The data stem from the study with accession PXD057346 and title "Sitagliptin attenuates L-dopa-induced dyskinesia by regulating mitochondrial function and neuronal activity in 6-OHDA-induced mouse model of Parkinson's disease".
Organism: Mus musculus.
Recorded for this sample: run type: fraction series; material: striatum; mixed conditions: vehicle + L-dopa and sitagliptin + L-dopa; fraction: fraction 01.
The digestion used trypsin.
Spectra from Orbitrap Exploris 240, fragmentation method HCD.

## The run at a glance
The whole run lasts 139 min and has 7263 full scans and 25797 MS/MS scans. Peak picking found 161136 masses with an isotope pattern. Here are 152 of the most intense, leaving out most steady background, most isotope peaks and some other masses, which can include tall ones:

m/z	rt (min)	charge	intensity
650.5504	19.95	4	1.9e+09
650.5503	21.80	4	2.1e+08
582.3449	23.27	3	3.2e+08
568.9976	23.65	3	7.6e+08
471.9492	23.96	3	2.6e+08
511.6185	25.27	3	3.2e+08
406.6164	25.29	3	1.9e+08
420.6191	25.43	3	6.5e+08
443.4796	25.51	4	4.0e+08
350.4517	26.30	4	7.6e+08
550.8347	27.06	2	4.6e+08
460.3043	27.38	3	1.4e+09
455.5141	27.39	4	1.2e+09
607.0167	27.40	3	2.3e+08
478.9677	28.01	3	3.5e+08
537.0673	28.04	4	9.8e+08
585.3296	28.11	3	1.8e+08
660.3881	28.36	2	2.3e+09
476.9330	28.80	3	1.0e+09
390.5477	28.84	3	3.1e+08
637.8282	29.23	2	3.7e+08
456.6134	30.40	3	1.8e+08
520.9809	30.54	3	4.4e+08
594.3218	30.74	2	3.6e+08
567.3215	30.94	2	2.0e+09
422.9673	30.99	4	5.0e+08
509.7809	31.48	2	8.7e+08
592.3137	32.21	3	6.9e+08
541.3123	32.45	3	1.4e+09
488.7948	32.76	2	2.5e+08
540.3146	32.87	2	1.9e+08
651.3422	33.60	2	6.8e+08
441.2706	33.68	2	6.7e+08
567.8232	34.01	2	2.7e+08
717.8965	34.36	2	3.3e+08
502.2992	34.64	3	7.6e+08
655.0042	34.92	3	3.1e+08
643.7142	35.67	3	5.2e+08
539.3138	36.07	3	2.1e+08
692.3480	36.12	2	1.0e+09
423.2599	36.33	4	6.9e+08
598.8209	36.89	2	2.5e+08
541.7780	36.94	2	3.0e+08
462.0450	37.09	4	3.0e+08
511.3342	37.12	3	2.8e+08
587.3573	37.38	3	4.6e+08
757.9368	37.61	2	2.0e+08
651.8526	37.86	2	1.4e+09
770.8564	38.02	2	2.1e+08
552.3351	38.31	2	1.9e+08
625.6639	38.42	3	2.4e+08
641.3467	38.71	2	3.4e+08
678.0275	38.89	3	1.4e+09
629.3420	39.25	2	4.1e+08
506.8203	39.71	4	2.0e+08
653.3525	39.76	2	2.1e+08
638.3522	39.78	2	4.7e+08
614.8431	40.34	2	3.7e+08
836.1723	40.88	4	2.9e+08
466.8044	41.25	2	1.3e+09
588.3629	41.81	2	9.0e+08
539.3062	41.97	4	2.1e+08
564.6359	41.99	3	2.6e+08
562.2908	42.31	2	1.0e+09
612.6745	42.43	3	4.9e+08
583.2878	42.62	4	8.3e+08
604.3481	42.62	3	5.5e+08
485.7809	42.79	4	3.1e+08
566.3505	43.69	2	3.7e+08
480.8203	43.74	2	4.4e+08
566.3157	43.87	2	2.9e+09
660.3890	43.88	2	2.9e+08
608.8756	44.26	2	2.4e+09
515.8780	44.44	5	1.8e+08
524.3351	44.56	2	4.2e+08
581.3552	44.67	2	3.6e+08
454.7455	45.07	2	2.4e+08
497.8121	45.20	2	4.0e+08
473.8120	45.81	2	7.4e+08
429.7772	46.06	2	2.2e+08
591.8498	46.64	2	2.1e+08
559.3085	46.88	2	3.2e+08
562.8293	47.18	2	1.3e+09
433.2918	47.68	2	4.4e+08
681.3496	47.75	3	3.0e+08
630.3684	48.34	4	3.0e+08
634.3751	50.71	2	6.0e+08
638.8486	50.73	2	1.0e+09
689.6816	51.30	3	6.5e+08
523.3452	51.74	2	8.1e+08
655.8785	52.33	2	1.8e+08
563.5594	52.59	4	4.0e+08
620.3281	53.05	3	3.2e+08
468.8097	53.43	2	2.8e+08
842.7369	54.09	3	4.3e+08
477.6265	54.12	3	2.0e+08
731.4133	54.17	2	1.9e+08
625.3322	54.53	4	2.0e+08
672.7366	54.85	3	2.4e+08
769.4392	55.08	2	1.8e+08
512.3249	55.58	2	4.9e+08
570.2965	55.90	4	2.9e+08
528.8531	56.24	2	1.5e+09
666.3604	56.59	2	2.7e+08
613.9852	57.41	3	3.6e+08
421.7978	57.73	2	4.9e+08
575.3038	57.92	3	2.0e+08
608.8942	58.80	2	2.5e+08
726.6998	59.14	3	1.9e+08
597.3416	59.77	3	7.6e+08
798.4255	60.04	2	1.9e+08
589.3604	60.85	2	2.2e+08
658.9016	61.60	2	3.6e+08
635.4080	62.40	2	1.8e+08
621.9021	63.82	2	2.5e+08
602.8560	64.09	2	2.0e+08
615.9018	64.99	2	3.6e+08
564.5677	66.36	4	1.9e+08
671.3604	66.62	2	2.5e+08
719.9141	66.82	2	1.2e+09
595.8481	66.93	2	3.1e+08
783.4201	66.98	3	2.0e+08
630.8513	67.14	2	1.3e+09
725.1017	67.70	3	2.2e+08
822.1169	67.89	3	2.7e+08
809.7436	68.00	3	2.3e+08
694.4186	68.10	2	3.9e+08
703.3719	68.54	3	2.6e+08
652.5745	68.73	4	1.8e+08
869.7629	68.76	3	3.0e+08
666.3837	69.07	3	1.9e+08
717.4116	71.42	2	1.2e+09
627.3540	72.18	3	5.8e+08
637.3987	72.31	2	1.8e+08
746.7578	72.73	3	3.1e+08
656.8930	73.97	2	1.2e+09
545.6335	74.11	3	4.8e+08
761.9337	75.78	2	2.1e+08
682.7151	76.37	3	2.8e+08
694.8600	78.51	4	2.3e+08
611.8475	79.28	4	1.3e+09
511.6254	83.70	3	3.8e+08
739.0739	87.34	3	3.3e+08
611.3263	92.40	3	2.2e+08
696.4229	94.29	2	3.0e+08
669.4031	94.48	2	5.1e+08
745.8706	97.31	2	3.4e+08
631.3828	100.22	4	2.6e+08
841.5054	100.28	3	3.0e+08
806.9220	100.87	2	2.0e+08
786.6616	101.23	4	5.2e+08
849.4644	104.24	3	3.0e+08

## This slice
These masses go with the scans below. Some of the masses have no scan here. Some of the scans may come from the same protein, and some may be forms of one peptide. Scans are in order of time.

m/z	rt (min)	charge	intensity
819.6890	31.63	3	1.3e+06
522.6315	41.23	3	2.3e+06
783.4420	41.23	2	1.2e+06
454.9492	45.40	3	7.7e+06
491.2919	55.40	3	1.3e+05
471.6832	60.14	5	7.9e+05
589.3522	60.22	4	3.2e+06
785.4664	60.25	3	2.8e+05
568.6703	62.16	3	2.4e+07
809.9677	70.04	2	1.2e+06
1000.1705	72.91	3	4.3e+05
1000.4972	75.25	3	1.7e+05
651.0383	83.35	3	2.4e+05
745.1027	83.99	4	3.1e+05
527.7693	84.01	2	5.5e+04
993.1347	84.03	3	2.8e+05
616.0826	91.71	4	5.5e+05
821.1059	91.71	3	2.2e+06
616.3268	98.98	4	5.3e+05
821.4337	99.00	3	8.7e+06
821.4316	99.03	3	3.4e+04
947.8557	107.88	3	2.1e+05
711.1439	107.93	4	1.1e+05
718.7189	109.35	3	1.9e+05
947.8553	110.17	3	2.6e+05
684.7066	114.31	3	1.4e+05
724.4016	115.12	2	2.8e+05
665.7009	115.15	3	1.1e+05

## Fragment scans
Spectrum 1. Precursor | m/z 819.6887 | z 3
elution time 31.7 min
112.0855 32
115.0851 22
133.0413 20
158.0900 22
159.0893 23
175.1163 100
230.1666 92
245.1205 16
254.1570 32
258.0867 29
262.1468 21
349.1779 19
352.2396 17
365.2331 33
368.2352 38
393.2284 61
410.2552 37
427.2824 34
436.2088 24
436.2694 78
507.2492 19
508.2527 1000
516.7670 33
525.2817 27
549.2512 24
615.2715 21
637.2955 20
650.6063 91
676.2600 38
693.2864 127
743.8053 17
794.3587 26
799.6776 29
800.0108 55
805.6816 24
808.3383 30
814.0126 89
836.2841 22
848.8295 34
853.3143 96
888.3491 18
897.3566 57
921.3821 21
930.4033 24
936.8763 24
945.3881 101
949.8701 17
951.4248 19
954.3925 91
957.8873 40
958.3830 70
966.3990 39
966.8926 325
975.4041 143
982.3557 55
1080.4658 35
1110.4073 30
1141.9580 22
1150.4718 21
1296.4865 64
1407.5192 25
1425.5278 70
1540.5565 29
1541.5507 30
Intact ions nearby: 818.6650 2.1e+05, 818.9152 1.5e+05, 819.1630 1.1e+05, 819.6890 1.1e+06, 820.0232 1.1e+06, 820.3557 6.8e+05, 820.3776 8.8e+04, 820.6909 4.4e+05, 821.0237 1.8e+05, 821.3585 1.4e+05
Peak identities: [(175.1163, "y1 +R"), (262.1468, "y2 +S"), (349.1779, "y3 +S"), (436.2088, "y4 +S"), (693.2864, "y6 +PC(+57.02)"), (853.3143, "y7 +C(+57.02)"), (982.3557, "y8 +E"), (1110.4073, "y9 +Q"), (1296.4865, "y10 +W"), (1425.5278, "y11 +E"), (1540.5565, "y12 +D"), (848.8295, "y13(2+) +R"), (975.4041, "y15(2+) +PR"), (650.6063, "y15(3+)"), (393.2284, "b1 +(+229.16)-Y"), (508.2527, "b2 +D"), (516.7670, "b6(2+)"), (158.0900, "y1-NH3"), (245.1205, "y2-NH3"), (676.2600, "y6-NH3"), (836.2841, "y7-NH3"), (1407.5192, "y11-H2O"), (966.3990, "y15-H2O(2+)"), (966.8926, "y15-NH3(2+)"), (794.3587, "b10-NH3(2+)"), (365.2331, "a1"), (814.0126, "prec-NH3(3+)"), (254.1570, "PR internal"), (258.0867, "C(+57.02)P internal"), (410.2552, "PRR internal"), (525.2817, "DPRR internal"), (112.0855, "immonium R-NH3"), (133.0413, "immonium C(cam)"), (159.0893, "immonium W"), (230.1666, "whole tag"), (1541.5507, "y12+i")]
First choice: (+229.16)-YDPRRDEWQEC(+57.02)PC(+57.02)SSSR
Probability: 99%

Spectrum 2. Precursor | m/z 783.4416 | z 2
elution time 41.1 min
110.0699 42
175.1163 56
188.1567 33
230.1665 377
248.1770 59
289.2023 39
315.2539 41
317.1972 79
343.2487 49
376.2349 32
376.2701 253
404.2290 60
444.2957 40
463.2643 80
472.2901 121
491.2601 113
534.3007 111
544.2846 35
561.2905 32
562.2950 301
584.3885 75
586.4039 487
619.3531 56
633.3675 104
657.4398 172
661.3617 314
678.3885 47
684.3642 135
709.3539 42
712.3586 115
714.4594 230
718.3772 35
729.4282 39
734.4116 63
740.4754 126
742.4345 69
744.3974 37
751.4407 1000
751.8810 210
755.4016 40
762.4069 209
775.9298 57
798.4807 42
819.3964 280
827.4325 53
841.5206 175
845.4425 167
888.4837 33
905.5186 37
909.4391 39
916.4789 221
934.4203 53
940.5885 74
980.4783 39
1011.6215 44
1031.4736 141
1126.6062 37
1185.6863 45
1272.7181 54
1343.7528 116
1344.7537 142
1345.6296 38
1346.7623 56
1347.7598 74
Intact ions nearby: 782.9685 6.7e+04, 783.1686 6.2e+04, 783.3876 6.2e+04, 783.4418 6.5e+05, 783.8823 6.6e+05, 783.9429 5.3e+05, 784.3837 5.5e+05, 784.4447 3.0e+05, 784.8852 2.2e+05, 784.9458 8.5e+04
Peak identities: [(376.2701, "y1 +K(+229.16)"), (586.4039, "y3 +PI"), (657.4398, "y4 +A"), (905.5186, "y6 +TM(+15.99)"), (317.1972, "b1 +(+229.16)-S"), (404.2290, "b2 +S"), (491.2601, "b3 +S"), (562.2950, "b4 +A"), (661.3617, "b5 +V"), (762.4069, "b6 +T"), (909.4391, "b7 +M(+15.99)"), (980.4783, "b8 +A"), (740.4754, "y5-CH4SO"), (841.5206, "y6-CH4SO"), (940.5885, "y7-CH4SO"), (1011.6215, "y8-CH4SO"), (1185.6863, "y10-CH4SO"), (544.2846, "b4-H2O"), (744.3974, "b6-H2O"), (845.4425, "b7-CH4SO"), (916.4789, "b8-CH4SO"), (1126.6062, "b10-CH4SO"), (289.2023, "a1"), (376.2349, "a2"), (463.2643, "a3"), (534.3007, "a4"), (633.3675, "a5"), (734.4116, "a6"), (751.4407, "prec-CH4SO(2+)"), (230.1665, "whole tag")]
First choice: (+229.16)-SSSAVTM(+15.99)APIK(+229.16)
Probability: 99%

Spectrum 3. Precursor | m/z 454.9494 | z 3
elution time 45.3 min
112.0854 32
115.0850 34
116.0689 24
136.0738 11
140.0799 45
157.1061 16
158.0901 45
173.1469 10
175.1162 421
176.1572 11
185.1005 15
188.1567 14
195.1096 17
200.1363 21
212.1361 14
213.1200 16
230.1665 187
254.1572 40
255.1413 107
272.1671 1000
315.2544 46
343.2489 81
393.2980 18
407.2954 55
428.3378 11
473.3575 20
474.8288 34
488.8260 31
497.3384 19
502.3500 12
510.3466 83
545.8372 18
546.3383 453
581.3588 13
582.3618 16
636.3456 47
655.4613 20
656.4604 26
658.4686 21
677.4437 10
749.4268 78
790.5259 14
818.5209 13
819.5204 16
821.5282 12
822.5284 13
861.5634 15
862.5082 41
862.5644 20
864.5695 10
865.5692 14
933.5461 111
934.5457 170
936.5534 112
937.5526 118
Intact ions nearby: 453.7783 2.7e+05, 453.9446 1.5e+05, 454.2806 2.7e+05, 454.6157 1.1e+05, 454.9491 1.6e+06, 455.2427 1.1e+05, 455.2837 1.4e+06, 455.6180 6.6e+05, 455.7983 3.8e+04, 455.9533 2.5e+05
Peak identities: [(175.1162, "y1 +R"), (272.1671, "y2 +P"), (343.2489, "b1 +(+229.16)-L"), (407.2954, "b3(2+) +LK(+229.16)"), (488.8260, "b4(2+) +Y"), (546.3383, "b5(2+) +D"), (157.1061, "y1-H2O"), (158.0901, "y1-NH3"), (254.1572, "y2-H2O"), (255.1413, "y2-NH3"), (315.2544, "a1"), (428.3378, "a2"), (636.3456, "K(+229.16)YD internal"), (749.4268, "LK(+229.16)YD internal"), (112.0854, "immonium R-NH3"), (136.0738, "immonium Y"), (230.1665, "whole tag")]
First choice: (+229.16)-LLK(+229.16)YDPR
Probability: 75%
Lower-ranked matches: none of these, probability 25%

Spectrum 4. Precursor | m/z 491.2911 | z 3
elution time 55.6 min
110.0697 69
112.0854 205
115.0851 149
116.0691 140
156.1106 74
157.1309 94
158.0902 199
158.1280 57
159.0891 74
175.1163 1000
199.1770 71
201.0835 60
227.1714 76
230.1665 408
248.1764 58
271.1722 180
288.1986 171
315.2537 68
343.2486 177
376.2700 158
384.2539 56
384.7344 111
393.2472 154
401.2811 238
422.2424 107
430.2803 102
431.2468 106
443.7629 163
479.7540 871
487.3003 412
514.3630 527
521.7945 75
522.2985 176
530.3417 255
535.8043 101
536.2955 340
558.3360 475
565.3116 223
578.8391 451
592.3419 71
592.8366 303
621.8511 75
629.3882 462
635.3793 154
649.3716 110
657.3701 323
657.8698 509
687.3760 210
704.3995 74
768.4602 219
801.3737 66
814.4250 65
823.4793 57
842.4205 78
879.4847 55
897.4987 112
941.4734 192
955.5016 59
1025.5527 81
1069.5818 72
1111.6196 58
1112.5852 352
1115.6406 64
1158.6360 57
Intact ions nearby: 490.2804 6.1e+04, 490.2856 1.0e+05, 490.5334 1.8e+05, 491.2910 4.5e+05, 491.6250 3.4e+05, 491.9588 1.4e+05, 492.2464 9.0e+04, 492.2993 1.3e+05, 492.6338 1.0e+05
Peak identities: [(175.1163, "y1 +R"), (288.1986, "y2 +L"), (401.2811, "y3 +L"), (514.3630, "y4 +L"), (629.3882, "y5 +D"), (393.2472, "y6(2+) +R"), (521.7945, "y9(2+) +GAE"), (565.3116, "y10(2+) +S"), (343.2486, "b1 +(+229.16)-L"), (430.2803, "b2 +S"), (487.3003, "b3 +G"), (558.3360, "b4 +A"), (687.3760, "b5 +E"), (422.2424, "b6(2+) +R"), (479.7540, "b7(2+) +D"), (536.2955, "b8(2+) +L"), (592.8366, "b9(2+) +L"), (649.3716, "b10(2+) +L"), (158.0902, "y1-NH3"), (271.1722, "y2-NH3"), (384.2539, "y3-NH3"), (768.4602, "y6-NH3"), (384.7344, "y6-NH3(2+)"), (897.4987, "y7-NH3"), (1025.5527, "y9-NH3"), (1112.5852, "y10-NH3"), (941.4734, "b7-NH3"), (315.2537, "a1"), (530.3417, "a4"), (199.1770, "LL-CO internal"), (201.0835, "AE internal"), (227.1714, "LL internal"), (112.0854, "immonium R-NH3"), (230.1665, "whole tag")]
First choice: (+229.16)-LSGAERDLLLR
Probability: 99%

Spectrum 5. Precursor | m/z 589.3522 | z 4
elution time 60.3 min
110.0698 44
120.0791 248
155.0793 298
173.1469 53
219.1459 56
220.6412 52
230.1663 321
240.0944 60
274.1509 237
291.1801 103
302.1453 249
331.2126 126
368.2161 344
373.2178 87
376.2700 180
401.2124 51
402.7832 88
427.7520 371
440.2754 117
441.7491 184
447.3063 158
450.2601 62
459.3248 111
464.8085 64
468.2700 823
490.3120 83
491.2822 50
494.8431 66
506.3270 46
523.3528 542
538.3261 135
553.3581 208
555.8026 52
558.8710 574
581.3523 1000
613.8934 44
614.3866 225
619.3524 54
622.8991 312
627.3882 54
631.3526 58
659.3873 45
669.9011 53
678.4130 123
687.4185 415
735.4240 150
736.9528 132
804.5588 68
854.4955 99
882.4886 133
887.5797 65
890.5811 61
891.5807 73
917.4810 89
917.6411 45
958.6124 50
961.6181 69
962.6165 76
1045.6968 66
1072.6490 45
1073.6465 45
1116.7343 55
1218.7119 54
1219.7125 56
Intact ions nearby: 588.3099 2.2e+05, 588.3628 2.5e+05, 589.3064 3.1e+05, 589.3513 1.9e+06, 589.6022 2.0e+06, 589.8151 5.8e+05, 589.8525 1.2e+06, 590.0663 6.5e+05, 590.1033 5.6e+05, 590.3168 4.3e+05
Peak identities: [(376.2700, "y1 +K(+229.16)"), (447.3063, "y2 +A"), (804.5588, "y3 +K(+229.16)"), (402.7832, "y3(2+)"), (917.6411, "y4 +L"), (459.3248, "y4(2+)"), (494.8431, "y5(2+) +A"), (1045.6968, "y6 +G"), (523.3528, "y6(2+)"), (1116.7343, "y7 +A"), (558.8710, "y7(2+)"), (622.8991, "y8(2+) +Q"), (687.4185, "y9(2+) +E"), (736.9528, "y10(2+) +V"), (331.2126, "b1 +(+229.16)-T"), (468.2700, "b2 +H"), (581.3523, "b3 +L"), (291.1801, "b3(2+)"), (735.4240, "b5 +PG"), (368.2161, "b5(2+)"), (882.4886, "b6 +F"), (441.7491, "b6(2+)"), (491.2822, "b7(2+) +V"), (555.8026, "b8(2+) +E"), (614.3866, "y8-NH3(2+)"), (450.2601, "b2-H2O"), (440.2754, "a2"), (553.3581, "a3"), (854.4955, "a6"), (155.0793, "PG internal"), (302.1453, "PGF internal"), (401.2124, "PGFV internal"), (110.0698, "immonium H"), (120.0791, "immonium F"), (230.1663, "whole tag")]
First choice: (+229.16)-THLPGFVEQAGALK(+229.16)AK(+229.16)
Probability: 99%

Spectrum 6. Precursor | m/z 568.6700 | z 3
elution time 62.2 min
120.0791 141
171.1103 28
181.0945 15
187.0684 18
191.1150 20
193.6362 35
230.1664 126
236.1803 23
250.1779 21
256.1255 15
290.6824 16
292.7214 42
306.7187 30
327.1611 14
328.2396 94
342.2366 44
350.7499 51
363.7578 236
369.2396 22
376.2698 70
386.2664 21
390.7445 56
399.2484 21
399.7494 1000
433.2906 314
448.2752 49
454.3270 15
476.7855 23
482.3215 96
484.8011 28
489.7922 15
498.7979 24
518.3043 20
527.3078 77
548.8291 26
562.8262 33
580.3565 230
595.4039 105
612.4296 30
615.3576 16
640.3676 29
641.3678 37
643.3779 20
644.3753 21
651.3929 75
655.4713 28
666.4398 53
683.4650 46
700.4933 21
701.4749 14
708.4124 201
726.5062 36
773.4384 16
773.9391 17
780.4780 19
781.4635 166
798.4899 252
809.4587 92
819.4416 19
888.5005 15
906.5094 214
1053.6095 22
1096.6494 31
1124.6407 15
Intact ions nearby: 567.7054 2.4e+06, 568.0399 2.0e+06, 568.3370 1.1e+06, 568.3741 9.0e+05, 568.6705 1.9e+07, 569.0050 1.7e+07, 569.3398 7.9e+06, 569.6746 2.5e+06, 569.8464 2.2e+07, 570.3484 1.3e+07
Peak identities: [(376.2698, "y1 +K(+229.16)"), (433.2906, "y2 +G"), (580.3565, "y3 +F"), (290.6824, "y3(2+)"), (651.3929, "y4 +A"), (708.4124, "y5 +G"), (809.4587, "y6 +T"), (906.5094, "y7 +P"), (386.2664, "b1 +(+229.16)-R"), (193.6362, "b1(2+)"), (250.1779, "b2(2+) +L"), (612.4296, "b3 +L"), (306.7187, "b3(2+)"), (683.4650, "b4 +A"), (342.2366, "b4(2+)"), (798.4899, "b5 +D"), (399.7494, "b5(2+)"), (448.2752, "b6(2+) +P"), (498.7979, "b7(2+) +T"), (1053.6095, "b8 +G"), (527.3078, "b8(2+)"), (1124.6407, "b9 +A"), (562.8262, "b9(2+)"), (888.5005, "y7-H2O"), (482.3215, "b2-NH3"), (595.4039, "b3-NH3"), (666.4398, "b4-NH3"), (780.4780, "b5-H2O"), (781.4635, "b5-NH3"), (390.7445, "b5-H2O(2+)"), (489.7922, "b7-H2O(2+)"), (518.3043, "b8-H2O(2+)"), (655.4713, "a4"), (1096.6494, "a9"), (187.0684, "AD internal"), (256.1255, "PTG internal"), (327.1611, "PTGA internal"), (120.0791, "immonium F"), (230.1664, "whole tag")]
First choice: (+229.16)-RLLADPTGAFGK(+229.16)
Probability: 99%

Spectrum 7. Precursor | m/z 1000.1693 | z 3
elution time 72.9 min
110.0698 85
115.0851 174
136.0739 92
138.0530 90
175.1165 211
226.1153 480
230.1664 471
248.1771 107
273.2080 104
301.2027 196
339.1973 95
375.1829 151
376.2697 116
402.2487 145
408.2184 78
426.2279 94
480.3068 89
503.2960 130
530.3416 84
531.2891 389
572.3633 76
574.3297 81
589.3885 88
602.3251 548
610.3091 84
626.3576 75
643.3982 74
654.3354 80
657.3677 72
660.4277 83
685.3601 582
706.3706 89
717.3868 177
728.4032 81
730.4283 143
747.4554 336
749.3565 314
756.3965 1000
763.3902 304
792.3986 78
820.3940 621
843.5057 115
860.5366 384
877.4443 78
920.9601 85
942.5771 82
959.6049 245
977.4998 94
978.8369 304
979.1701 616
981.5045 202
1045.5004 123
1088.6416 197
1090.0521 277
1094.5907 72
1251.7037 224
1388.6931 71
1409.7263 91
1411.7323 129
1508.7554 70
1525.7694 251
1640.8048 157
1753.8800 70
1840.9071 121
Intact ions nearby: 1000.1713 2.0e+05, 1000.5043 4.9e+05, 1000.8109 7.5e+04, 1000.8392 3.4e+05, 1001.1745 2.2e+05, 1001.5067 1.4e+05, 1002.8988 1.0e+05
Peak identities: [(175.1165, "y1 +R"), (589.3885, "y3 +GK(+229.16)"), (660.4277, "y4 +A"), (747.4554, "y5 +S"), (860.5366, "y6 +L"), (959.6049, "y7 +V"), (480.3068, "y7(2+)"), (1088.6416, "y8 +E"), (1251.7037, "y9 +Y"), (626.3576, "y9(2+)"), (1411.7323, "y10 +C(+57.02)"), (706.3706, "y10(2+)"), (1525.7694, "y11 +N"), (763.3902, "y11(2+)"), (1640.8048, "y12 +D"), (1753.8800, "y13 +L"), (877.4443, "y13(2+)"), (1840.9071, "y14 +S"), (920.9601, "y14(2+)"), (977.4998, "y15(2+) +L"), (1090.0521, "y17(2+) +PQ"), (301.2027, "b1 +(+229.16)-A"), (402.2487, "b2 +T"), (531.2891, "b3 +E"), (602.3251, "b4 +A"), (749.3565, "b5 +M(+15.99)"), (820.3940, "b6 +A"), (1045.5004, "b8 +PQ"), (572.3633, "y3-NH3"), (643.3982, "y4-NH3"), (730.4283, "y5-NH3"), (843.5057, "y6-NH3"), (942.5771, "y7-NH3"), (1508.7554, "y11-NH3"), (685.3601, "b5-CH4SO"), (756.3965, "b6-CH4SO"), (981.5045, "b8-CH4SO"), (1094.5907, "b9-CH4SO"), (1409.7263, "b12-CH4SO"), (273.2080, "a1"), (503.2960, "a3"), (574.3297, "a4"), (792.3986, "a6"), (978.8369, "prec-CH4SO(3+)"), (226.1153, "PQ internal"), (339.1973, "PQL internal"), (426.2279, "PQLS internal"), (654.3354, "PQLSLD internal"), (136.0739, "immonium Y"), (230.1664, "whole tag"), (979.1701, "prec-CH4SO(3+)+i")]
First choice: (+229.16)-ATEAM(+15.99)APQLSLDNC(+57.02)YEVLSAGK(+229.16)R
Probability: 99%

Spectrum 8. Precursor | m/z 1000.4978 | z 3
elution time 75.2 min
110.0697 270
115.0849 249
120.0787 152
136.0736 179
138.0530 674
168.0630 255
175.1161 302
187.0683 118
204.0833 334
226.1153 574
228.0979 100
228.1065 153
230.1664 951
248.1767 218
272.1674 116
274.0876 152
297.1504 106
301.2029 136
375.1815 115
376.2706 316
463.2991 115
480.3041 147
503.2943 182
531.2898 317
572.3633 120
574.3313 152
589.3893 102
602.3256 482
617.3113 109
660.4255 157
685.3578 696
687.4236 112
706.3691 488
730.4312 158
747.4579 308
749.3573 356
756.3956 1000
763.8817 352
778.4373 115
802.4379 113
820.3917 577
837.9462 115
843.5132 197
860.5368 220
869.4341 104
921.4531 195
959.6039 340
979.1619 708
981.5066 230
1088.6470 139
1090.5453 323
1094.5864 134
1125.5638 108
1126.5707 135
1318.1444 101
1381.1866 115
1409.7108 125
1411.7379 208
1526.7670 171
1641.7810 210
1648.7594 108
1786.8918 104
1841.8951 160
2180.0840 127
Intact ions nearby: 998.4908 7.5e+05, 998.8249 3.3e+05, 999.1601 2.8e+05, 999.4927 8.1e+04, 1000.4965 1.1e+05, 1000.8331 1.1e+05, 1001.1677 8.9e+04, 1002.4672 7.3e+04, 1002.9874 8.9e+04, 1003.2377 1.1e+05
Compared with scan 7, the neutral mass is about 0.99 Da heavier. The peaks in common include scan 7's y4, y5, y6, y7, y7(2+), y8, y10 and y10(2+). Moved by the same mass, divided by the ion's charge: that scan's y11 to 1526.7670, y11(2+) to 763.8817, y12 to 1641.7810, y14 to 1841.8951, y14(2+) to 921.4531.
Peak identities: [(175.1161, "y1 +R"), (589.3893, "y3 +GK(+229.16)"), (660.4255, "y4 +A"), (747.4579, "y5 +S"), (860.5368, "y6 +L"), (959.6039, "y7 +V"), (480.3041, "y7(2+)"), (1088.6470, "y8 +E"), (1411.7379, "y10 +C(+57.02)Y"), (706.3691, "y10(2+)"), (1526.7670, "y11 +N(+0.98)"), (763.8817, "y11(2+)"), (1641.7810, "y12 +D"), (1841.8951, "y14 +SL"), (921.4531, "y14(2+)"), (2180.0840, "y17 +PQL"), (1090.5453, "y17(2+)"), (301.2029, "b1 +(+229.16)-A"), (531.2898, "b3 +TE"), (602.3256, "b4 +A"), (749.3573, "b5 +M(+15.99)"), (820.3917, "b6 +A"), (572.3633, "y3-NH3"), (730.4312, "y5-NH3"), (843.5132, "y6-NH3"), (685.3578, "b5-CH4SO"), (756.3956, "b6-CH4SO"), (981.5066, "b8-CH4SO"), (1094.5864, "b9-CH4SO"), (503.2943, "a3"), (574.3313, "a4"), (979.1619, "prec-CH4SO(3+)"), (226.1153, "PQ internal"), (297.1504, "APQ internal"), (136.0736, "immonium Y"), (230.1664, "whole tag")]
First choice: (+229.16)-ATEAM(+15.99)APQLSLDN(+0.98)C(+57.02)YEVLSAGK(+229.16)R
Probability: 99%

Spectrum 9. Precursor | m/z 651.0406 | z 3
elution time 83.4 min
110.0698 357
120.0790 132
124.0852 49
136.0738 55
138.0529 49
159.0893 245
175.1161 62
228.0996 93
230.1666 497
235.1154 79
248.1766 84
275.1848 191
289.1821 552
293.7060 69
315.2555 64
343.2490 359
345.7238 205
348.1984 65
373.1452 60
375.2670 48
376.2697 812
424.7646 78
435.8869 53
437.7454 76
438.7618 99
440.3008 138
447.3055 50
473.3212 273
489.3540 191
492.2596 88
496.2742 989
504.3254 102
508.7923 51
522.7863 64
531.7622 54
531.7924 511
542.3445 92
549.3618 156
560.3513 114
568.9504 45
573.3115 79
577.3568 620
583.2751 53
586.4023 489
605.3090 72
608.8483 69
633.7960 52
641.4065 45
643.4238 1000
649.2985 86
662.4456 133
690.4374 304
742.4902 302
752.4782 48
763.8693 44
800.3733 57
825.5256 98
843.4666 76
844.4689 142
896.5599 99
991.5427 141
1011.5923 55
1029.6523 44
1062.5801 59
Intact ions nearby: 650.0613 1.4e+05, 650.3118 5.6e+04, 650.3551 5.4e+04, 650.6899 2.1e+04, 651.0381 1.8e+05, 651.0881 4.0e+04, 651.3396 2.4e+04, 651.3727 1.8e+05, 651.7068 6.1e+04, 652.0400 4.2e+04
Peak identities: [(376.2697, "y1 +K(+229.16)"), (489.3540, "y2 +L"), (586.4023, "y3 +P"), (293.7060, "y3(2+)"), (643.4238, "y4 +G"), (742.4902, "y5 +V"), (343.2490, "b1 +(+229.16)-L"), (440.3008, "b2 +P"), (577.3568, "b3 +H"), (289.1821, "b3(2+)"), (690.4374, "b4 +L"), (345.7238, "b4(2+)"), (438.7618, "b5(2+) +W"), (991.5427, "b6 +D"), (496.2742, "b6(2+)"), (1062.5801, "b7 +A"), (531.7924, "b7(2+)"), (605.3090, "b8(2+) +M(+15.99)"), (825.5256, "y6-CH4SO"), (896.5599, "y7-CH4SO"), (1011.5923, "y8-CH4SO"), (522.7863, "b7-H2O(2+)"), (315.2555, "a1"), (549.3618, "a3"), (662.4456, "a4"), (235.1154, "PH internal"), (348.1984, "PHL internal"), (373.1452, "WDA internal"), (649.2985, "PHLWD internal"), (110.0698, "immonium H"), (159.0893, "immonium W"), (230.1666, "whole tag")]
First choice: (+229.16)-LPHLWDAM(+15.99)VGPLK(+229.16)
Probability: 99%

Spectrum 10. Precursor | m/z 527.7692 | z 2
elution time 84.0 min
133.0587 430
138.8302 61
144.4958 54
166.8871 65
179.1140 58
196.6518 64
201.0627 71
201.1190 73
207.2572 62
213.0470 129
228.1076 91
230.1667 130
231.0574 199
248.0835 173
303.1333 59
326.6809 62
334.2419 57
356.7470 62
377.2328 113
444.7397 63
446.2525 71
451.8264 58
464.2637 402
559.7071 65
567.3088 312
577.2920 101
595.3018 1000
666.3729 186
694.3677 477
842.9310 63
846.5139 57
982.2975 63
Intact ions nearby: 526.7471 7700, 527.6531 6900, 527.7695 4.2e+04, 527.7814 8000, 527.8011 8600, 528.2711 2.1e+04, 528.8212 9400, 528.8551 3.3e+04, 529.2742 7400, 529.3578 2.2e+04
Peak identities: [(133.0587, "y1 +N"), (248.0835, "y2 +D"), (377.2328, "b1 +(+229.16)-F"), (464.2637, "b2 +S"), (595.3018, "b3 +M"), (694.3677, "b4 +V"), (231.0574, "y2-NH3"), (446.2525, "b2-H2O"), (577.2920, "b3-H2O"), (567.3088, "a3"), (666.3729, "a4"), (230.1667, "whole tag")]
First choice: (+229.16)-FSMVIDN
Probability: 99%

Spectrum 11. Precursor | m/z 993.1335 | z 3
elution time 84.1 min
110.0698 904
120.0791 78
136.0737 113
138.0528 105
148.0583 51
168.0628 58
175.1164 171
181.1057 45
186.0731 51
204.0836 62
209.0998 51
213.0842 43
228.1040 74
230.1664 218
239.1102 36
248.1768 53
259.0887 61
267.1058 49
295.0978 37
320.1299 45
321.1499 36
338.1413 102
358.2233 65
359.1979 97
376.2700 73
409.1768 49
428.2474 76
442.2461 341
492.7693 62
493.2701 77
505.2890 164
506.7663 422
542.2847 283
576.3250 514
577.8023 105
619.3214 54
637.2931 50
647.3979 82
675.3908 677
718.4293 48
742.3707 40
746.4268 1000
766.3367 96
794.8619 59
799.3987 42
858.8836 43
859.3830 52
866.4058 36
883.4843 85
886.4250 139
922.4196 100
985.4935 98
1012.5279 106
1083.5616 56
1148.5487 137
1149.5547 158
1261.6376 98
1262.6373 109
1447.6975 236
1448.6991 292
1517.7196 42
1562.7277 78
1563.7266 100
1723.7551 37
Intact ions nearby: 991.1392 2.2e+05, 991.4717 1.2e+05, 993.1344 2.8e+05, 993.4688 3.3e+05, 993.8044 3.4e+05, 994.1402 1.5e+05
Peak identities: [(175.1164, "y1 +R"), (742.3707, "y6"), (799.3987, "y7 +G"), (886.4250, "y8 +S"), (985.4935, "y9 +V"), (1148.5487, "y10 +Y"), (1261.6376, "y11 +I"), (1447.6975, "y13 +GE"), (1562.7277, "y14 +N(+0.98)"), (358.2233, "b2 +(+229.16)-GA"), (505.2890, "b3 +F"), (576.3250, "b4 +A"), (675.3908, "b5 +V"), (746.4268, "b6 +A"), (883.4843, "b7 +H"), (442.2461, "b7(2+)"), (1012.5279, "b8 +E"), (506.7663, "b8(2+)"), (1083.5616, "b9 +A"), (542.2847, "b9(2+)"), (577.8023, "b10(2+) +A"), (858.8836, "b15(2+)"), (321.1499, "y2-NH3"), (619.3214, "b11-H2O(2+)"), (647.3979, "a5"), (718.4293, "a6"), (181.1057, "AH-CO internal"), (209.0998, "AH internal"), (239.1102, "HE-CO internal"), (267.1058, "HE internal"), (320.1299, "AHE-H2O internal"), (338.1413, "AHE internal"), (409.1768, "AHEA internal"), (110.0698, "immonium H"), (120.0791, "immonium F"), (136.0737, "immonium Y"), (230.1664, "whole tag"), (859.3830, "b15(2+)+i"), (1149.5547, "y10+i"), (1262.6373, "y11+i"), (1448.6991, "y13+i"), (1563.7266, "y14+i")]
First choice: (+229.16)-GAFAVAHEAATC(+57.02)N(+0.98)GEIYVSGGSLFYR
Probability: 90%

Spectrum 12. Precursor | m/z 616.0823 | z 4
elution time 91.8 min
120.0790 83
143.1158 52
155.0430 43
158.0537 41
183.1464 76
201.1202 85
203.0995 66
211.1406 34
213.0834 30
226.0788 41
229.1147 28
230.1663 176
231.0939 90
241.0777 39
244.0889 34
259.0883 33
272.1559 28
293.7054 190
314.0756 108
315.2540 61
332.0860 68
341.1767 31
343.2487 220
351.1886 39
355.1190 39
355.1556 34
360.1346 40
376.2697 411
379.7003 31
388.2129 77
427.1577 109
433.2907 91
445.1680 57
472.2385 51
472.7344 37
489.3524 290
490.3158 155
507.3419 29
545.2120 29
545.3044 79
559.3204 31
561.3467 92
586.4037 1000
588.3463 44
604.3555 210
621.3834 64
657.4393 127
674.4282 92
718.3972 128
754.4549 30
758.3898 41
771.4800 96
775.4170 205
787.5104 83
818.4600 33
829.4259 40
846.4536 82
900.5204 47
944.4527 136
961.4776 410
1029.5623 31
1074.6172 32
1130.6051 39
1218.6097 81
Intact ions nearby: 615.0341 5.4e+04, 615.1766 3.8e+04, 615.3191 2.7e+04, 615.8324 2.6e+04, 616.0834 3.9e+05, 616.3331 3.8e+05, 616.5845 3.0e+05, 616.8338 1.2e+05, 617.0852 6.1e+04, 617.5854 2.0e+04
Peak identities: [(376.2697, "y1 +K(+229.16)"), (489.3524, "y2 +L"), (586.4037, "y3 +P"), (293.7054, "y3(2+)"), (657.4393, "y4 +A"), (771.4800, "y5 +N"), (900.5204, "y6 +E"), (1029.5623, "y7 +E"), (1130.6051, "y8 +T"), (343.2487, "b1 +(+229.16)-I"), (490.3158, "b2 +F"), (604.3555, "b3 +N"), (718.3972, "b4 +N"), (775.4170, "b5 +G"), (846.4536, "b6 +A"), (961.4776, "b7 +D"), (1218.6097, "b10 +LSG"), (754.4549, "y5-NH3"), (758.3898, "b5-NH3"), (829.4259, "b6-NH3"), (944.4527, "b7-NH3"), (315.2540, "a1"), (818.4600, "a6"), (183.1464, "PL-CO internal"), (201.1202, "LS internal"), (203.0995, "TE-CO internal"), (211.1406, "PL internal"), (213.0834, "TE-H2O internal"), (226.0788, "EN-H2O internal"), (229.1147, "DL internal"), (231.0939, "TE internal"), (241.0777, "EE-H2O internal"), (244.0889, "EN internal"), (259.0883, "EE internal"), (272.1559, "GIT internal"), (360.1346, "TEE internal"), (120.0790, "immonium F"), (230.1663, "whole tag")]
First choice: (+229.16)-IFNNGADLSGITEENAPLK(+229.16)
Probability: 99%

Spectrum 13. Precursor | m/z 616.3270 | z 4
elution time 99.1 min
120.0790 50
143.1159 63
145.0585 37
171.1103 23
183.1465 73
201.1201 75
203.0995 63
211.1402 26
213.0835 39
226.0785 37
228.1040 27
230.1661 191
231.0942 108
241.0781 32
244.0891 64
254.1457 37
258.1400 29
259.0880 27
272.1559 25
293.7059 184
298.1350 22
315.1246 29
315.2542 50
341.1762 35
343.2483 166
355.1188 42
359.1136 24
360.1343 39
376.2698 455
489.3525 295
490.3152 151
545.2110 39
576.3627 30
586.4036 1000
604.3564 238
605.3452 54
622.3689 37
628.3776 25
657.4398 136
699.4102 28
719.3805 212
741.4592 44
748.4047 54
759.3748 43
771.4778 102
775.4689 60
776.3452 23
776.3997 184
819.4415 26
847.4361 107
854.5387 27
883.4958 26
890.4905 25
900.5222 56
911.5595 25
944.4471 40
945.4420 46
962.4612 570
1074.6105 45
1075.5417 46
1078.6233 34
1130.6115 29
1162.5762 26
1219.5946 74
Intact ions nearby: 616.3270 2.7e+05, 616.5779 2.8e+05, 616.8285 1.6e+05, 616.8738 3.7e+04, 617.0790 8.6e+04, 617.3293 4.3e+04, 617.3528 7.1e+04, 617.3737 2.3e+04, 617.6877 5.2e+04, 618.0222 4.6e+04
Relative to scan 12, the neutral mass is about 0.98 Da heavier. Recurring here: that scan's y1, y2, y3, y3(2+), y4, y5, y6 and y8. Moved by the same mass: that scan's b4 to 719.3805, b5 to 776.3997, b6 to 847.4361, b7 to 962.4612, b10 to 1219.5946.
Peak identities: [(376.2698, "y1 +K(+229.16)"), (489.3525, "y2 +L"), (586.4036, "y3 +P"), (293.7059, "y3(2+)"), (657.4398, "y4 +A"), (771.4778, "y5 +N"), (900.5222, "y6 +E"), (1130.6115, "y8 +TE"), (343.2483, "b1 +(+229.16)-I"), (490.3152, "b2 +F"), (604.3564, "b3 +N"), (719.3805, "b4 +N(+0.98)"), (776.3997, "b5 +G"), (847.4361, "b6 +A"), (962.4612, "b7 +D"), (1075.5417, "b8 +L"), (1162.5762, "b9 +S"), (1219.5946, "b10 +G"), (883.4958, "y6-NH3"), (759.3748, "b5-NH3"), (944.4471, "b7-H2O"), (945.4420, "b7-NH3"), (315.2542, "a1"), (576.3627, "a3"), (748.4047, "a5"), (819.4415, "a6"), (143.1159, "GI-CO internal"), (145.0585, "SG internal"), (171.1103, "GI internal"), (183.1465, "PL-CO internal"), (201.1201, "LS internal"), (203.0995, "TE-CO internal"), (211.1402, "PL internal"), (213.0835, "TE-H2O internal"), (226.0785, "EN-H2O internal"), (231.0942, "TE internal"), (241.0781, "EE-H2O internal"), (244.0891, "EN internal"), (254.1457, "GIT-H2O internal"), (258.1400, "LSG internal"), (259.0880, "EE internal"), (272.1559, "GIT internal"), (315.1246, "ENA internal"), (359.1136, "N(+0.98)GAD internal"), (360.1343, "TEE internal"), (120.0790, "immonium F"), (230.1661, "whole tag")]
First choice: (+229.16)-IFNN(+0.98)GADLSGITEENAPLK(+229.16)
Probability: 90%
Lower-ranked matches: (+229.16)-IFN(+0.98)NGADLSGITEENAPLK(+229.16), probability 5%
These differ only in where the modification sits.

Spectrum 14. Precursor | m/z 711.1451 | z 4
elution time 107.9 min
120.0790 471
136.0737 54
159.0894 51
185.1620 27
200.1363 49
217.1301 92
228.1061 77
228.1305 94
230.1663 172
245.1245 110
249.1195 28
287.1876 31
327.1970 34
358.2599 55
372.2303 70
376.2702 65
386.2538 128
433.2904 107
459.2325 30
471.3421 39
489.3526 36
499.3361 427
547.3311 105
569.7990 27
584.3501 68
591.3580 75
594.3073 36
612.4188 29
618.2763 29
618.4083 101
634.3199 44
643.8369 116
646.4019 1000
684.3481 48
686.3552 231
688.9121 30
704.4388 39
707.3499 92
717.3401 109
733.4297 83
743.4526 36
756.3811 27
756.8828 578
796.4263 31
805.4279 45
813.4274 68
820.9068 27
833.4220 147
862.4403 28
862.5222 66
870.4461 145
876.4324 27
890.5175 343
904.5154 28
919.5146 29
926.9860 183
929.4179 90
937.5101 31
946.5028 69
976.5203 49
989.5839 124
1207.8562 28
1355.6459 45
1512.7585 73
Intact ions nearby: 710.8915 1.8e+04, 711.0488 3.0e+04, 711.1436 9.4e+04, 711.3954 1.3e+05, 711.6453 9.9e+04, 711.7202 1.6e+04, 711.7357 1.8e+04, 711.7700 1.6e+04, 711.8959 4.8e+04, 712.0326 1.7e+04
Peak identities: [(717.3401, "y7"), (929.4179, "y9 +PD"), (643.8369, "y10(2+) +K(+229.16)"), (1512.7585, "y12 +PE"), (756.8828, "y12(2+)"), (813.4274, "y13(2+) +L"), (870.4461, "y14(2+) +N"), (926.9860, "y15(2+) +L"), (976.5203, "y16(2+) +V"), (287.1876, "b1 +(+229.16)-G"), (386.2538, "b2 +V"), (499.3361, "b3 +L"), (646.4019, "b4 +F"), (743.4526, "b5 +P"), (890.5175, "b6 +F"), (989.5839, "b7 +V"), (228.1305, "y3-H2O"), (358.2599, "a2"), (471.3421, "a3"), (618.4083, "a4"), (862.5222, "a6"), (217.1301, "FP-CO internal"), (245.1245, "FP internal"), (327.1970, "VLN internal"), (584.3501, "PEK(+229.16) internal"), (796.4263, "PEK(+229.16)PD internal"), (120.0790, "immonium F"), (230.1663, "whole tag")]
First choice: (+229.16)-GVLFPFVLNLPEK(+229.16)PDRGEQ(+0.98)GAV
Probability: 95%

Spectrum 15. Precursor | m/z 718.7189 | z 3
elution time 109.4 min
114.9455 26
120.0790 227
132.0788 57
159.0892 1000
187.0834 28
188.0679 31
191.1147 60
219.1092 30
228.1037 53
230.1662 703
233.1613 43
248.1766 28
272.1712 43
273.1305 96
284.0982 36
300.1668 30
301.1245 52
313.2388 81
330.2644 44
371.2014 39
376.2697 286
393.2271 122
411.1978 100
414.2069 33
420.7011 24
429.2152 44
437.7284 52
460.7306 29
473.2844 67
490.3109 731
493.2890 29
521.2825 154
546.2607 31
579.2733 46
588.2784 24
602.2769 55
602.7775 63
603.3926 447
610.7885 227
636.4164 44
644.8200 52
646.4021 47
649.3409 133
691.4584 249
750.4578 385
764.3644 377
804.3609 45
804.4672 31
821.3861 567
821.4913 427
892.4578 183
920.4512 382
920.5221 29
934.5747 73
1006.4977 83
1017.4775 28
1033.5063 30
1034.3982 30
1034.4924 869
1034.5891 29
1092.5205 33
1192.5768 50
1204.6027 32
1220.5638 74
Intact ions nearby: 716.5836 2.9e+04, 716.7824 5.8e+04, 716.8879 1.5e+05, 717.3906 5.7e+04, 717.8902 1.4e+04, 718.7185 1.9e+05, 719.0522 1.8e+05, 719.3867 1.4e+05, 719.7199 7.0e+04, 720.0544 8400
Peak identities: [(376.2697, "y1 +K(+229.16)"), (490.3109, "y2 +N"), (603.3926, "y3 +L"), (750.4578, "y4 +F"), (821.4913, "y5 +A"), (934.5747, "y6 +L"), (393.2271, "b1 +(+229.16)-Y"), (521.2825, "b2 +Q"), (649.3409, "b3 +Q"), (764.3644, "b4 +D"), (821.3861, "b5 +G"), (920.4512, "b6 +V"), (1034.4924, "b7 +N"), (1220.5638, "b8 +W"), (473.2844, "y2-NH3"), (804.4672, "y5-NH3"), (804.3609, "b5-NH3"), (493.2890, "a2"), (892.4578, "a6"), (1006.4977, "a7"), (1192.5768, "a8"), (191.1147, "AF-CO internal"), (219.1092, "AF internal"), (272.1712, "WL-CO internal"), (273.1305, "NW-CO internal"), (300.1668, "WL internal"), (301.1245, "NW internal"), (371.2014, "WLA internal"), (414.2069, "NWL internal"), (120.0790, "immonium F"), (159.0892, "immonium W"), (230.1662, "whole tag")]
First choice: (+229.16)-YQQDGVNWLAFLNK(+229.16)
Probability: 99%

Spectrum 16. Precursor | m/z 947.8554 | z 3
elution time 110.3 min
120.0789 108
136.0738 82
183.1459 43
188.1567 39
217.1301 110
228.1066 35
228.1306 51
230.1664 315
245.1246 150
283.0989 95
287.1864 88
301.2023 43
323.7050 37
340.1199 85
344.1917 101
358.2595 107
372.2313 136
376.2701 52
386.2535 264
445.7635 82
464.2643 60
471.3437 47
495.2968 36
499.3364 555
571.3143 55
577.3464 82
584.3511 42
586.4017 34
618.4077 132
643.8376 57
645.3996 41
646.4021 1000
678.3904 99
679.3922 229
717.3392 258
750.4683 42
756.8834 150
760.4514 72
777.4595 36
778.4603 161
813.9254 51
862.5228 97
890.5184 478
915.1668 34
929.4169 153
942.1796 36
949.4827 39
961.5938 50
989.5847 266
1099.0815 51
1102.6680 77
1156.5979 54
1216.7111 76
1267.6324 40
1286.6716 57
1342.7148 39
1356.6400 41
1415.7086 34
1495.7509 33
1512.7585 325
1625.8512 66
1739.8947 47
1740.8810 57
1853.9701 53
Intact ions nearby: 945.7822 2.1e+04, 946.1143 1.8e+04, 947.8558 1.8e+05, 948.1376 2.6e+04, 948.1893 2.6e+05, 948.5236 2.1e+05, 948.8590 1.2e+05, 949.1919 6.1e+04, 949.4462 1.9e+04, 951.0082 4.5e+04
The same neutral mass as scan 14, at another charge, but 2 min later. Shared peaks include scan 14's b4, b6, b7, y7, y9, y10(2+), y12 and y12(2+).
Peak identities: [(717.3392, "y7"), (929.4169, "y9 +PD"), (1286.6716, "y10 +K(+229.16)"), (643.8376, "y10(2+)"), (1415.7086, "y11 +E"), (1512.7585, "y12 +P"), (756.8834, "y12(2+)"), (1625.8512, "y13 +L"), (1739.8947, "y14 +N"), (287.1864, "b1 +(+229.16)-G"), (386.2535, "b2 +V"), (499.3364, "b3 +L"), (646.4021, "b4 +F"), (890.5184, "b6 +PF"), (989.5847, "b7 +V"), (1102.6680, "b8 +L"), (1216.7111, "b9 +N"), (228.1306, "y3-H2O"), (358.2595, "a2"), (471.3437, "a3"), (618.4077, "a4"), (862.5228, "a6"), (961.5938, "a7"), (942.1796, "prec-NH3(3+)"), (217.1301, "FP-CO internal"), (245.1246, "FP internal"), (344.1917, "PFV internal"), (571.3143, "PFVLN internal"), (584.3511, "PEK(+229.16) internal"), (120.0789, "immonium F"), (230.1664, "whole tag")]
First choice: (+229.16)-GVLFPFVLNLPEK(+229.16)PDRGEQ(+0.98)GAV
Probability: 95%

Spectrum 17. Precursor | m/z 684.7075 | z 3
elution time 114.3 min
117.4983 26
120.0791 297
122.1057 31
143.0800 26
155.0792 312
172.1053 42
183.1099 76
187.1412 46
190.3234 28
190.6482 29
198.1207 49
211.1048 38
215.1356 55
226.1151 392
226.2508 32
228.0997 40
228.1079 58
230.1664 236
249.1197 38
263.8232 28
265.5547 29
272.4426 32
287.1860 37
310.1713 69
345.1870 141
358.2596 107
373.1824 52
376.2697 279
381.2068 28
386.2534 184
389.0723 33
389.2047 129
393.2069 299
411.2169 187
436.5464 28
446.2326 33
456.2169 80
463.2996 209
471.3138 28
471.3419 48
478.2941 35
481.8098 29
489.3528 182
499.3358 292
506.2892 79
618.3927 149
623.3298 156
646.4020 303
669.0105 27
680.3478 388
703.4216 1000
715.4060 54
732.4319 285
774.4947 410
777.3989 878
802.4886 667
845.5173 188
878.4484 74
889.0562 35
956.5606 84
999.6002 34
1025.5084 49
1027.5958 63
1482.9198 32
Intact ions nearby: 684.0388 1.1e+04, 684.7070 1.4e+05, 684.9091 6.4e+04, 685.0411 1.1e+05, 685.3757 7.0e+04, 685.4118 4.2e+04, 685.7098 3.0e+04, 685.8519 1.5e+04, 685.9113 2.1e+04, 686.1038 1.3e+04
Peak identities: [(376.2697, "y1 +K(+229.16)"), (463.2996, "y2 +S"), (623.3298, "y3 +C(+57.02)"), (680.3478, "y4 +G"), (777.3989, "y5 +P"), (389.2047, "y5(2+)"), (878.4484, "y6 +T"), (1025.5084, "y7 +F"), (287.1860, "b1 +(+229.16)-G"), (386.2534, "b2 +V"), (499.3358, "b3 +L"), (646.4020, "b4 +F"), (703.4216, "b5 +G"), (802.4886, "b6 +V"), (956.5606, "b8 +PG"), (1027.5958, "b9 +A"), (358.2596, "a2"), (471.3419, "a3"), (774.4947, "a6"), (999.6002, "a9"), (155.0792, "PG internal"), (226.1151, "PGA internal"), (249.1197, "FT internal"), (373.1824, "PGAF internal"), (120.0791, "immonium F"), (230.1664, "whole tag")]
First choice: (+229.16)-GVLFGVPGAFTPGC(+57.02)SK(+229.16)
Probability: 99%

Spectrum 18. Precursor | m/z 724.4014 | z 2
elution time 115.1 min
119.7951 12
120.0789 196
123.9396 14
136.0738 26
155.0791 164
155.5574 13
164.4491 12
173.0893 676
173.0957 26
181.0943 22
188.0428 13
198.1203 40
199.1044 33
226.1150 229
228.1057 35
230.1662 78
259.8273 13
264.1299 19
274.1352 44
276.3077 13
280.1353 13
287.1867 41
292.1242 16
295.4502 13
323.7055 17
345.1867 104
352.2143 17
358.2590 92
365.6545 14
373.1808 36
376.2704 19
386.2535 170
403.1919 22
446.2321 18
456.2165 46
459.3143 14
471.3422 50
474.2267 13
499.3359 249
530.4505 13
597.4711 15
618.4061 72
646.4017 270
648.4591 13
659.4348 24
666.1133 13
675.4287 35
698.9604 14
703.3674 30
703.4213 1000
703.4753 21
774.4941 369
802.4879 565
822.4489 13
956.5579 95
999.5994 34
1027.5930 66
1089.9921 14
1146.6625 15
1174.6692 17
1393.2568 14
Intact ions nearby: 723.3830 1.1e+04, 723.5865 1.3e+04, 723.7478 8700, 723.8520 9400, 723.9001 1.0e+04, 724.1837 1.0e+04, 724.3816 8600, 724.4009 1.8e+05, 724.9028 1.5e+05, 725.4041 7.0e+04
Against scan 17, the neutral mass is about 604.31 Da lighter. The peaks in common include scan 17's b1, b2, b3, b4, b5, b6, b8 and b9. Moved by the same mass: scan 17's y5 to 173.0893 (y2 here), y6 to 274.1352 (y3 here).
Peak identities: [(173.0893, "y2 +PG"), (274.1352, "y3 +T"), (287.1867, "b1 +(+229.16)-G"), (386.2535, "b2 +V"), (499.3359, "b3 +L"), (646.4017, "b4 +F"), (703.4213, "b5 +G"), (802.4879, "b6 +V"), (956.5579, "b8 +PG"), (1027.5930, "b9 +A"), (1174.6692, "b10 +F"), (155.0791, "y2-H2O"), (403.1919, "y4-H2O"), (474.2267, "y5-H2O"), (358.2590, "a2"), (471.3422, "a3"), (618.4061, "a4"), (675.4287, "a5"), (774.4941, "a6"), (999.5994, "a9"), (1146.6625, "a10"), (181.0943, "TP-H2O internal"), (199.1044, "TP internal"), (226.1150, "PGA internal"), (373.1808, "PGAF internal"), (120.0789, "immonium F"), (230.1662, "whole tag")]
First choice: (+229.16)-GVLFGVPGAFTPG
Probability: 99%

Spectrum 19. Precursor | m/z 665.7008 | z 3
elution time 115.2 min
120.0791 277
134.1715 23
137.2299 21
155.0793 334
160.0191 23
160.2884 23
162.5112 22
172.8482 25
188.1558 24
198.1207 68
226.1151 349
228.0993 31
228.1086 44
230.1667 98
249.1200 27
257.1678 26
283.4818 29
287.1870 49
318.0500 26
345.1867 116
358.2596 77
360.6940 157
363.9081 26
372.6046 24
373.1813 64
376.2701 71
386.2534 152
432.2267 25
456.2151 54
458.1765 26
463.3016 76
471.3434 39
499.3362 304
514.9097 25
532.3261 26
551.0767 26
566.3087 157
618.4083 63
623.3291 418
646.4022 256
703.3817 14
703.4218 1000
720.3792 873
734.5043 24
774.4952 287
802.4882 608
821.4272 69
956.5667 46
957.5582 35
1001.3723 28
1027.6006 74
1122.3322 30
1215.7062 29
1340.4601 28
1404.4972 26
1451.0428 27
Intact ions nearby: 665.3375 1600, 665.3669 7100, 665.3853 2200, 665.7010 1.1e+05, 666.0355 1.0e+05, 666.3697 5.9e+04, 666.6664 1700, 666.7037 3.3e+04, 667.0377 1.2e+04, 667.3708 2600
Compared with scan 17, the neutral mass is about 57.02 Da lighter. The peaks in common include that scan's b3, b4, b5, b6, b8, b9, y1 and y2. Moved by the same mass, divided by the ion's charge: that scan's y3 to 566.3087, y4 to 623.3291, y5 to 720.3792, y5(2+) to 360.6940, y6 to 821.4272.
Peak identities: [(376.2701, "y1 +K(+229.16)"), (463.3016, "y2 +S"), (566.3087, "y3 +C"), (623.3291, "y4 +G"), (720.3792, "y5 +P"), (360.6940, "y5(2+)"), (821.4272, "y6 +T"), (287.1870, "b1 +(+229.16)-G"), (386.2534, "b2 +V"), (499.3362, "b3 +L"), (646.4022, "b4 +F"), (703.4218, "b5 +G"), (802.4882, "b6 +V"), (956.5667, "b8 +PG"), (1027.6006, "b9 +A"), (358.2596, "a2"), (471.3434, "a3"), (618.4083, "a4"), (774.4952, "a6"), (155.0793, "PG internal"), (226.1151, "PGA internal"), (249.1200, "FT internal"), (373.1813, "PGAF internal"), (120.0791, "immonium F"), (230.1667, "whole tag")]
First choice: (+229.16)-GVLFGVPGAFTPGCSK(+229.16)
Probability: 99%

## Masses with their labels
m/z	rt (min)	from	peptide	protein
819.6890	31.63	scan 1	(+229.16)-YDPRRDEWQEC(+57.02)PC(+57.02)SSSR	Kbtbd11
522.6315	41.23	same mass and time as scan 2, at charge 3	(+229.16)-SSSAVTM(+15.99)APIK(+229.16)	Prdx5
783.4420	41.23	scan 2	(+229.16)-SSSAVTM(+15.99)APIK(+229.16)	Prdx5
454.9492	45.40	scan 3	(+229.16)-LLK(+229.16)YDPR (uncertain)	Kbtbd11, if the peptide is right
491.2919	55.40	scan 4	(+229.16)-LSGAERDLLLR	Kbtbd11
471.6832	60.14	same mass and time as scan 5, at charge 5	(+229.16)-THLPGFVEQAGALK(+229.16)AK(+229.16)	Prdx5
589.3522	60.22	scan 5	(+229.16)-THLPGFVEQAGALK(+229.16)AK(+229.16)	Prdx5
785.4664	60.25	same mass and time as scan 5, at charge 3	(+229.16)-THLPGFVEQAGALK(+229.16)AK(+229.16)	Prdx5
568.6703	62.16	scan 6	(+229.16)-RLLADPTGAFGK(+229.16)	Prdx5
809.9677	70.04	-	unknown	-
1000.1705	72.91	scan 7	(+229.16)-ATEAM(+15.99)APQLSLDNC(+57.02)YEVLSAGK(+229.16)R	Kbtbd11
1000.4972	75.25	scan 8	(+229.16)-ATEAM(+15.99)APQLSLDN(+0.98)C(+57.02)YEVLSAGK(+229.16)R	Kbtbd11
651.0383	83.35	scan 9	(+229.16)-LPHLWDAM(+15.99)VGPLK(+229.16)	Btaf1
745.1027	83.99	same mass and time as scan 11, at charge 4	(+229.16)-GAFAVAHEAATC(+57.02)N(+0.98)GEIYVSGGSLFYR	Kbtbd11
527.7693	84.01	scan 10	(+229.16)-FSMVIDN	Prdx5
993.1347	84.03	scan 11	(+229.16)-GAFAVAHEAATC(+57.02)N(+0.98)GEIYVSGGSLFYR	Kbtbd11
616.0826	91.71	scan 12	(+229.16)-IFNNGADLSGITEENAPLK(+229.16)	Serpina1a (or a close relative)
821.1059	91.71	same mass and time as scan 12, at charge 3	(+229.16)-IFNNGADLSGITEENAPLK(+229.16)	Serpina1a (or a close relative)
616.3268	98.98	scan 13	(+229.16)-IFNN(+0.98)GADLSGITEENAPLK(+229.16) (site uncertain)	Serpina1a (or a close relative)
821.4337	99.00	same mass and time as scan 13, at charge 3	(+229.16)-IFNN(+0.98)GADLSGITEENAPLK(+229.16) (site uncertain)	Serpina1a (or a close relative)
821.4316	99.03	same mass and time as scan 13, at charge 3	(+229.16)-IFNN(+0.98)GADLSGITEENAPLK(+229.16) (site uncertain)	Serpina1a (or a close relative)
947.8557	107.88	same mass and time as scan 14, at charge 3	(+229.16)-GVLFPFVLNLPEK(+229.16)PDRGEQ(+0.98)GAV	Kbtbd11
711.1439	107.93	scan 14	(+229.16)-GVLFPFVLNLPEK(+229.16)PDRGEQ(+0.98)GAV	Kbtbd11
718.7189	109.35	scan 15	(+229.16)-YQQDGVNWLAFLNK(+229.16)	Btaf1
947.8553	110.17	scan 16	(+229.16)-GVLFPFVLNLPEK(+229.16)PDRGEQ(+0.98)GAV	Kbtbd11
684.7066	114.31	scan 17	(+229.16)-GVLFGVPGAFTPGC(+57.02)SK(+229.16)	Prdx5
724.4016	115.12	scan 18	(+229.16)-GVLFGVPGAFTPG	Prdx5
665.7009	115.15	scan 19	(+229.16)-GVLFGVPGAFTPGCSK(+229.16)	Prdx5

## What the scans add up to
- Scans 1, 4, 7, 8, 11, 14 and 16: 5 peptides of Kelch repeat and BTB domain-containing protein 11 (Kbtbd11, Q8BNW9). These scans cover residues 229-251, 282-292, 450-475, 479-495 and 612-633 of its 633 residues. Scan 3 may belong here too.
- Scans 2, 5, 6, 10, 17, 18 and 19: 6 peptides of Peroxiredoxin-5, mitochondrial (Prdx5, P99029). These scans cover residues 43-53, 83-114, 144-155 and 177-183 of its 210 residues.
- Scans 9 and 15: 2 peptides of B-TFIID TATA-box binding protein associated factor 1 (Btaf1, E9QAE3). These scans cover residues 1045-1057 and 1268-1281 of its 1848 residues.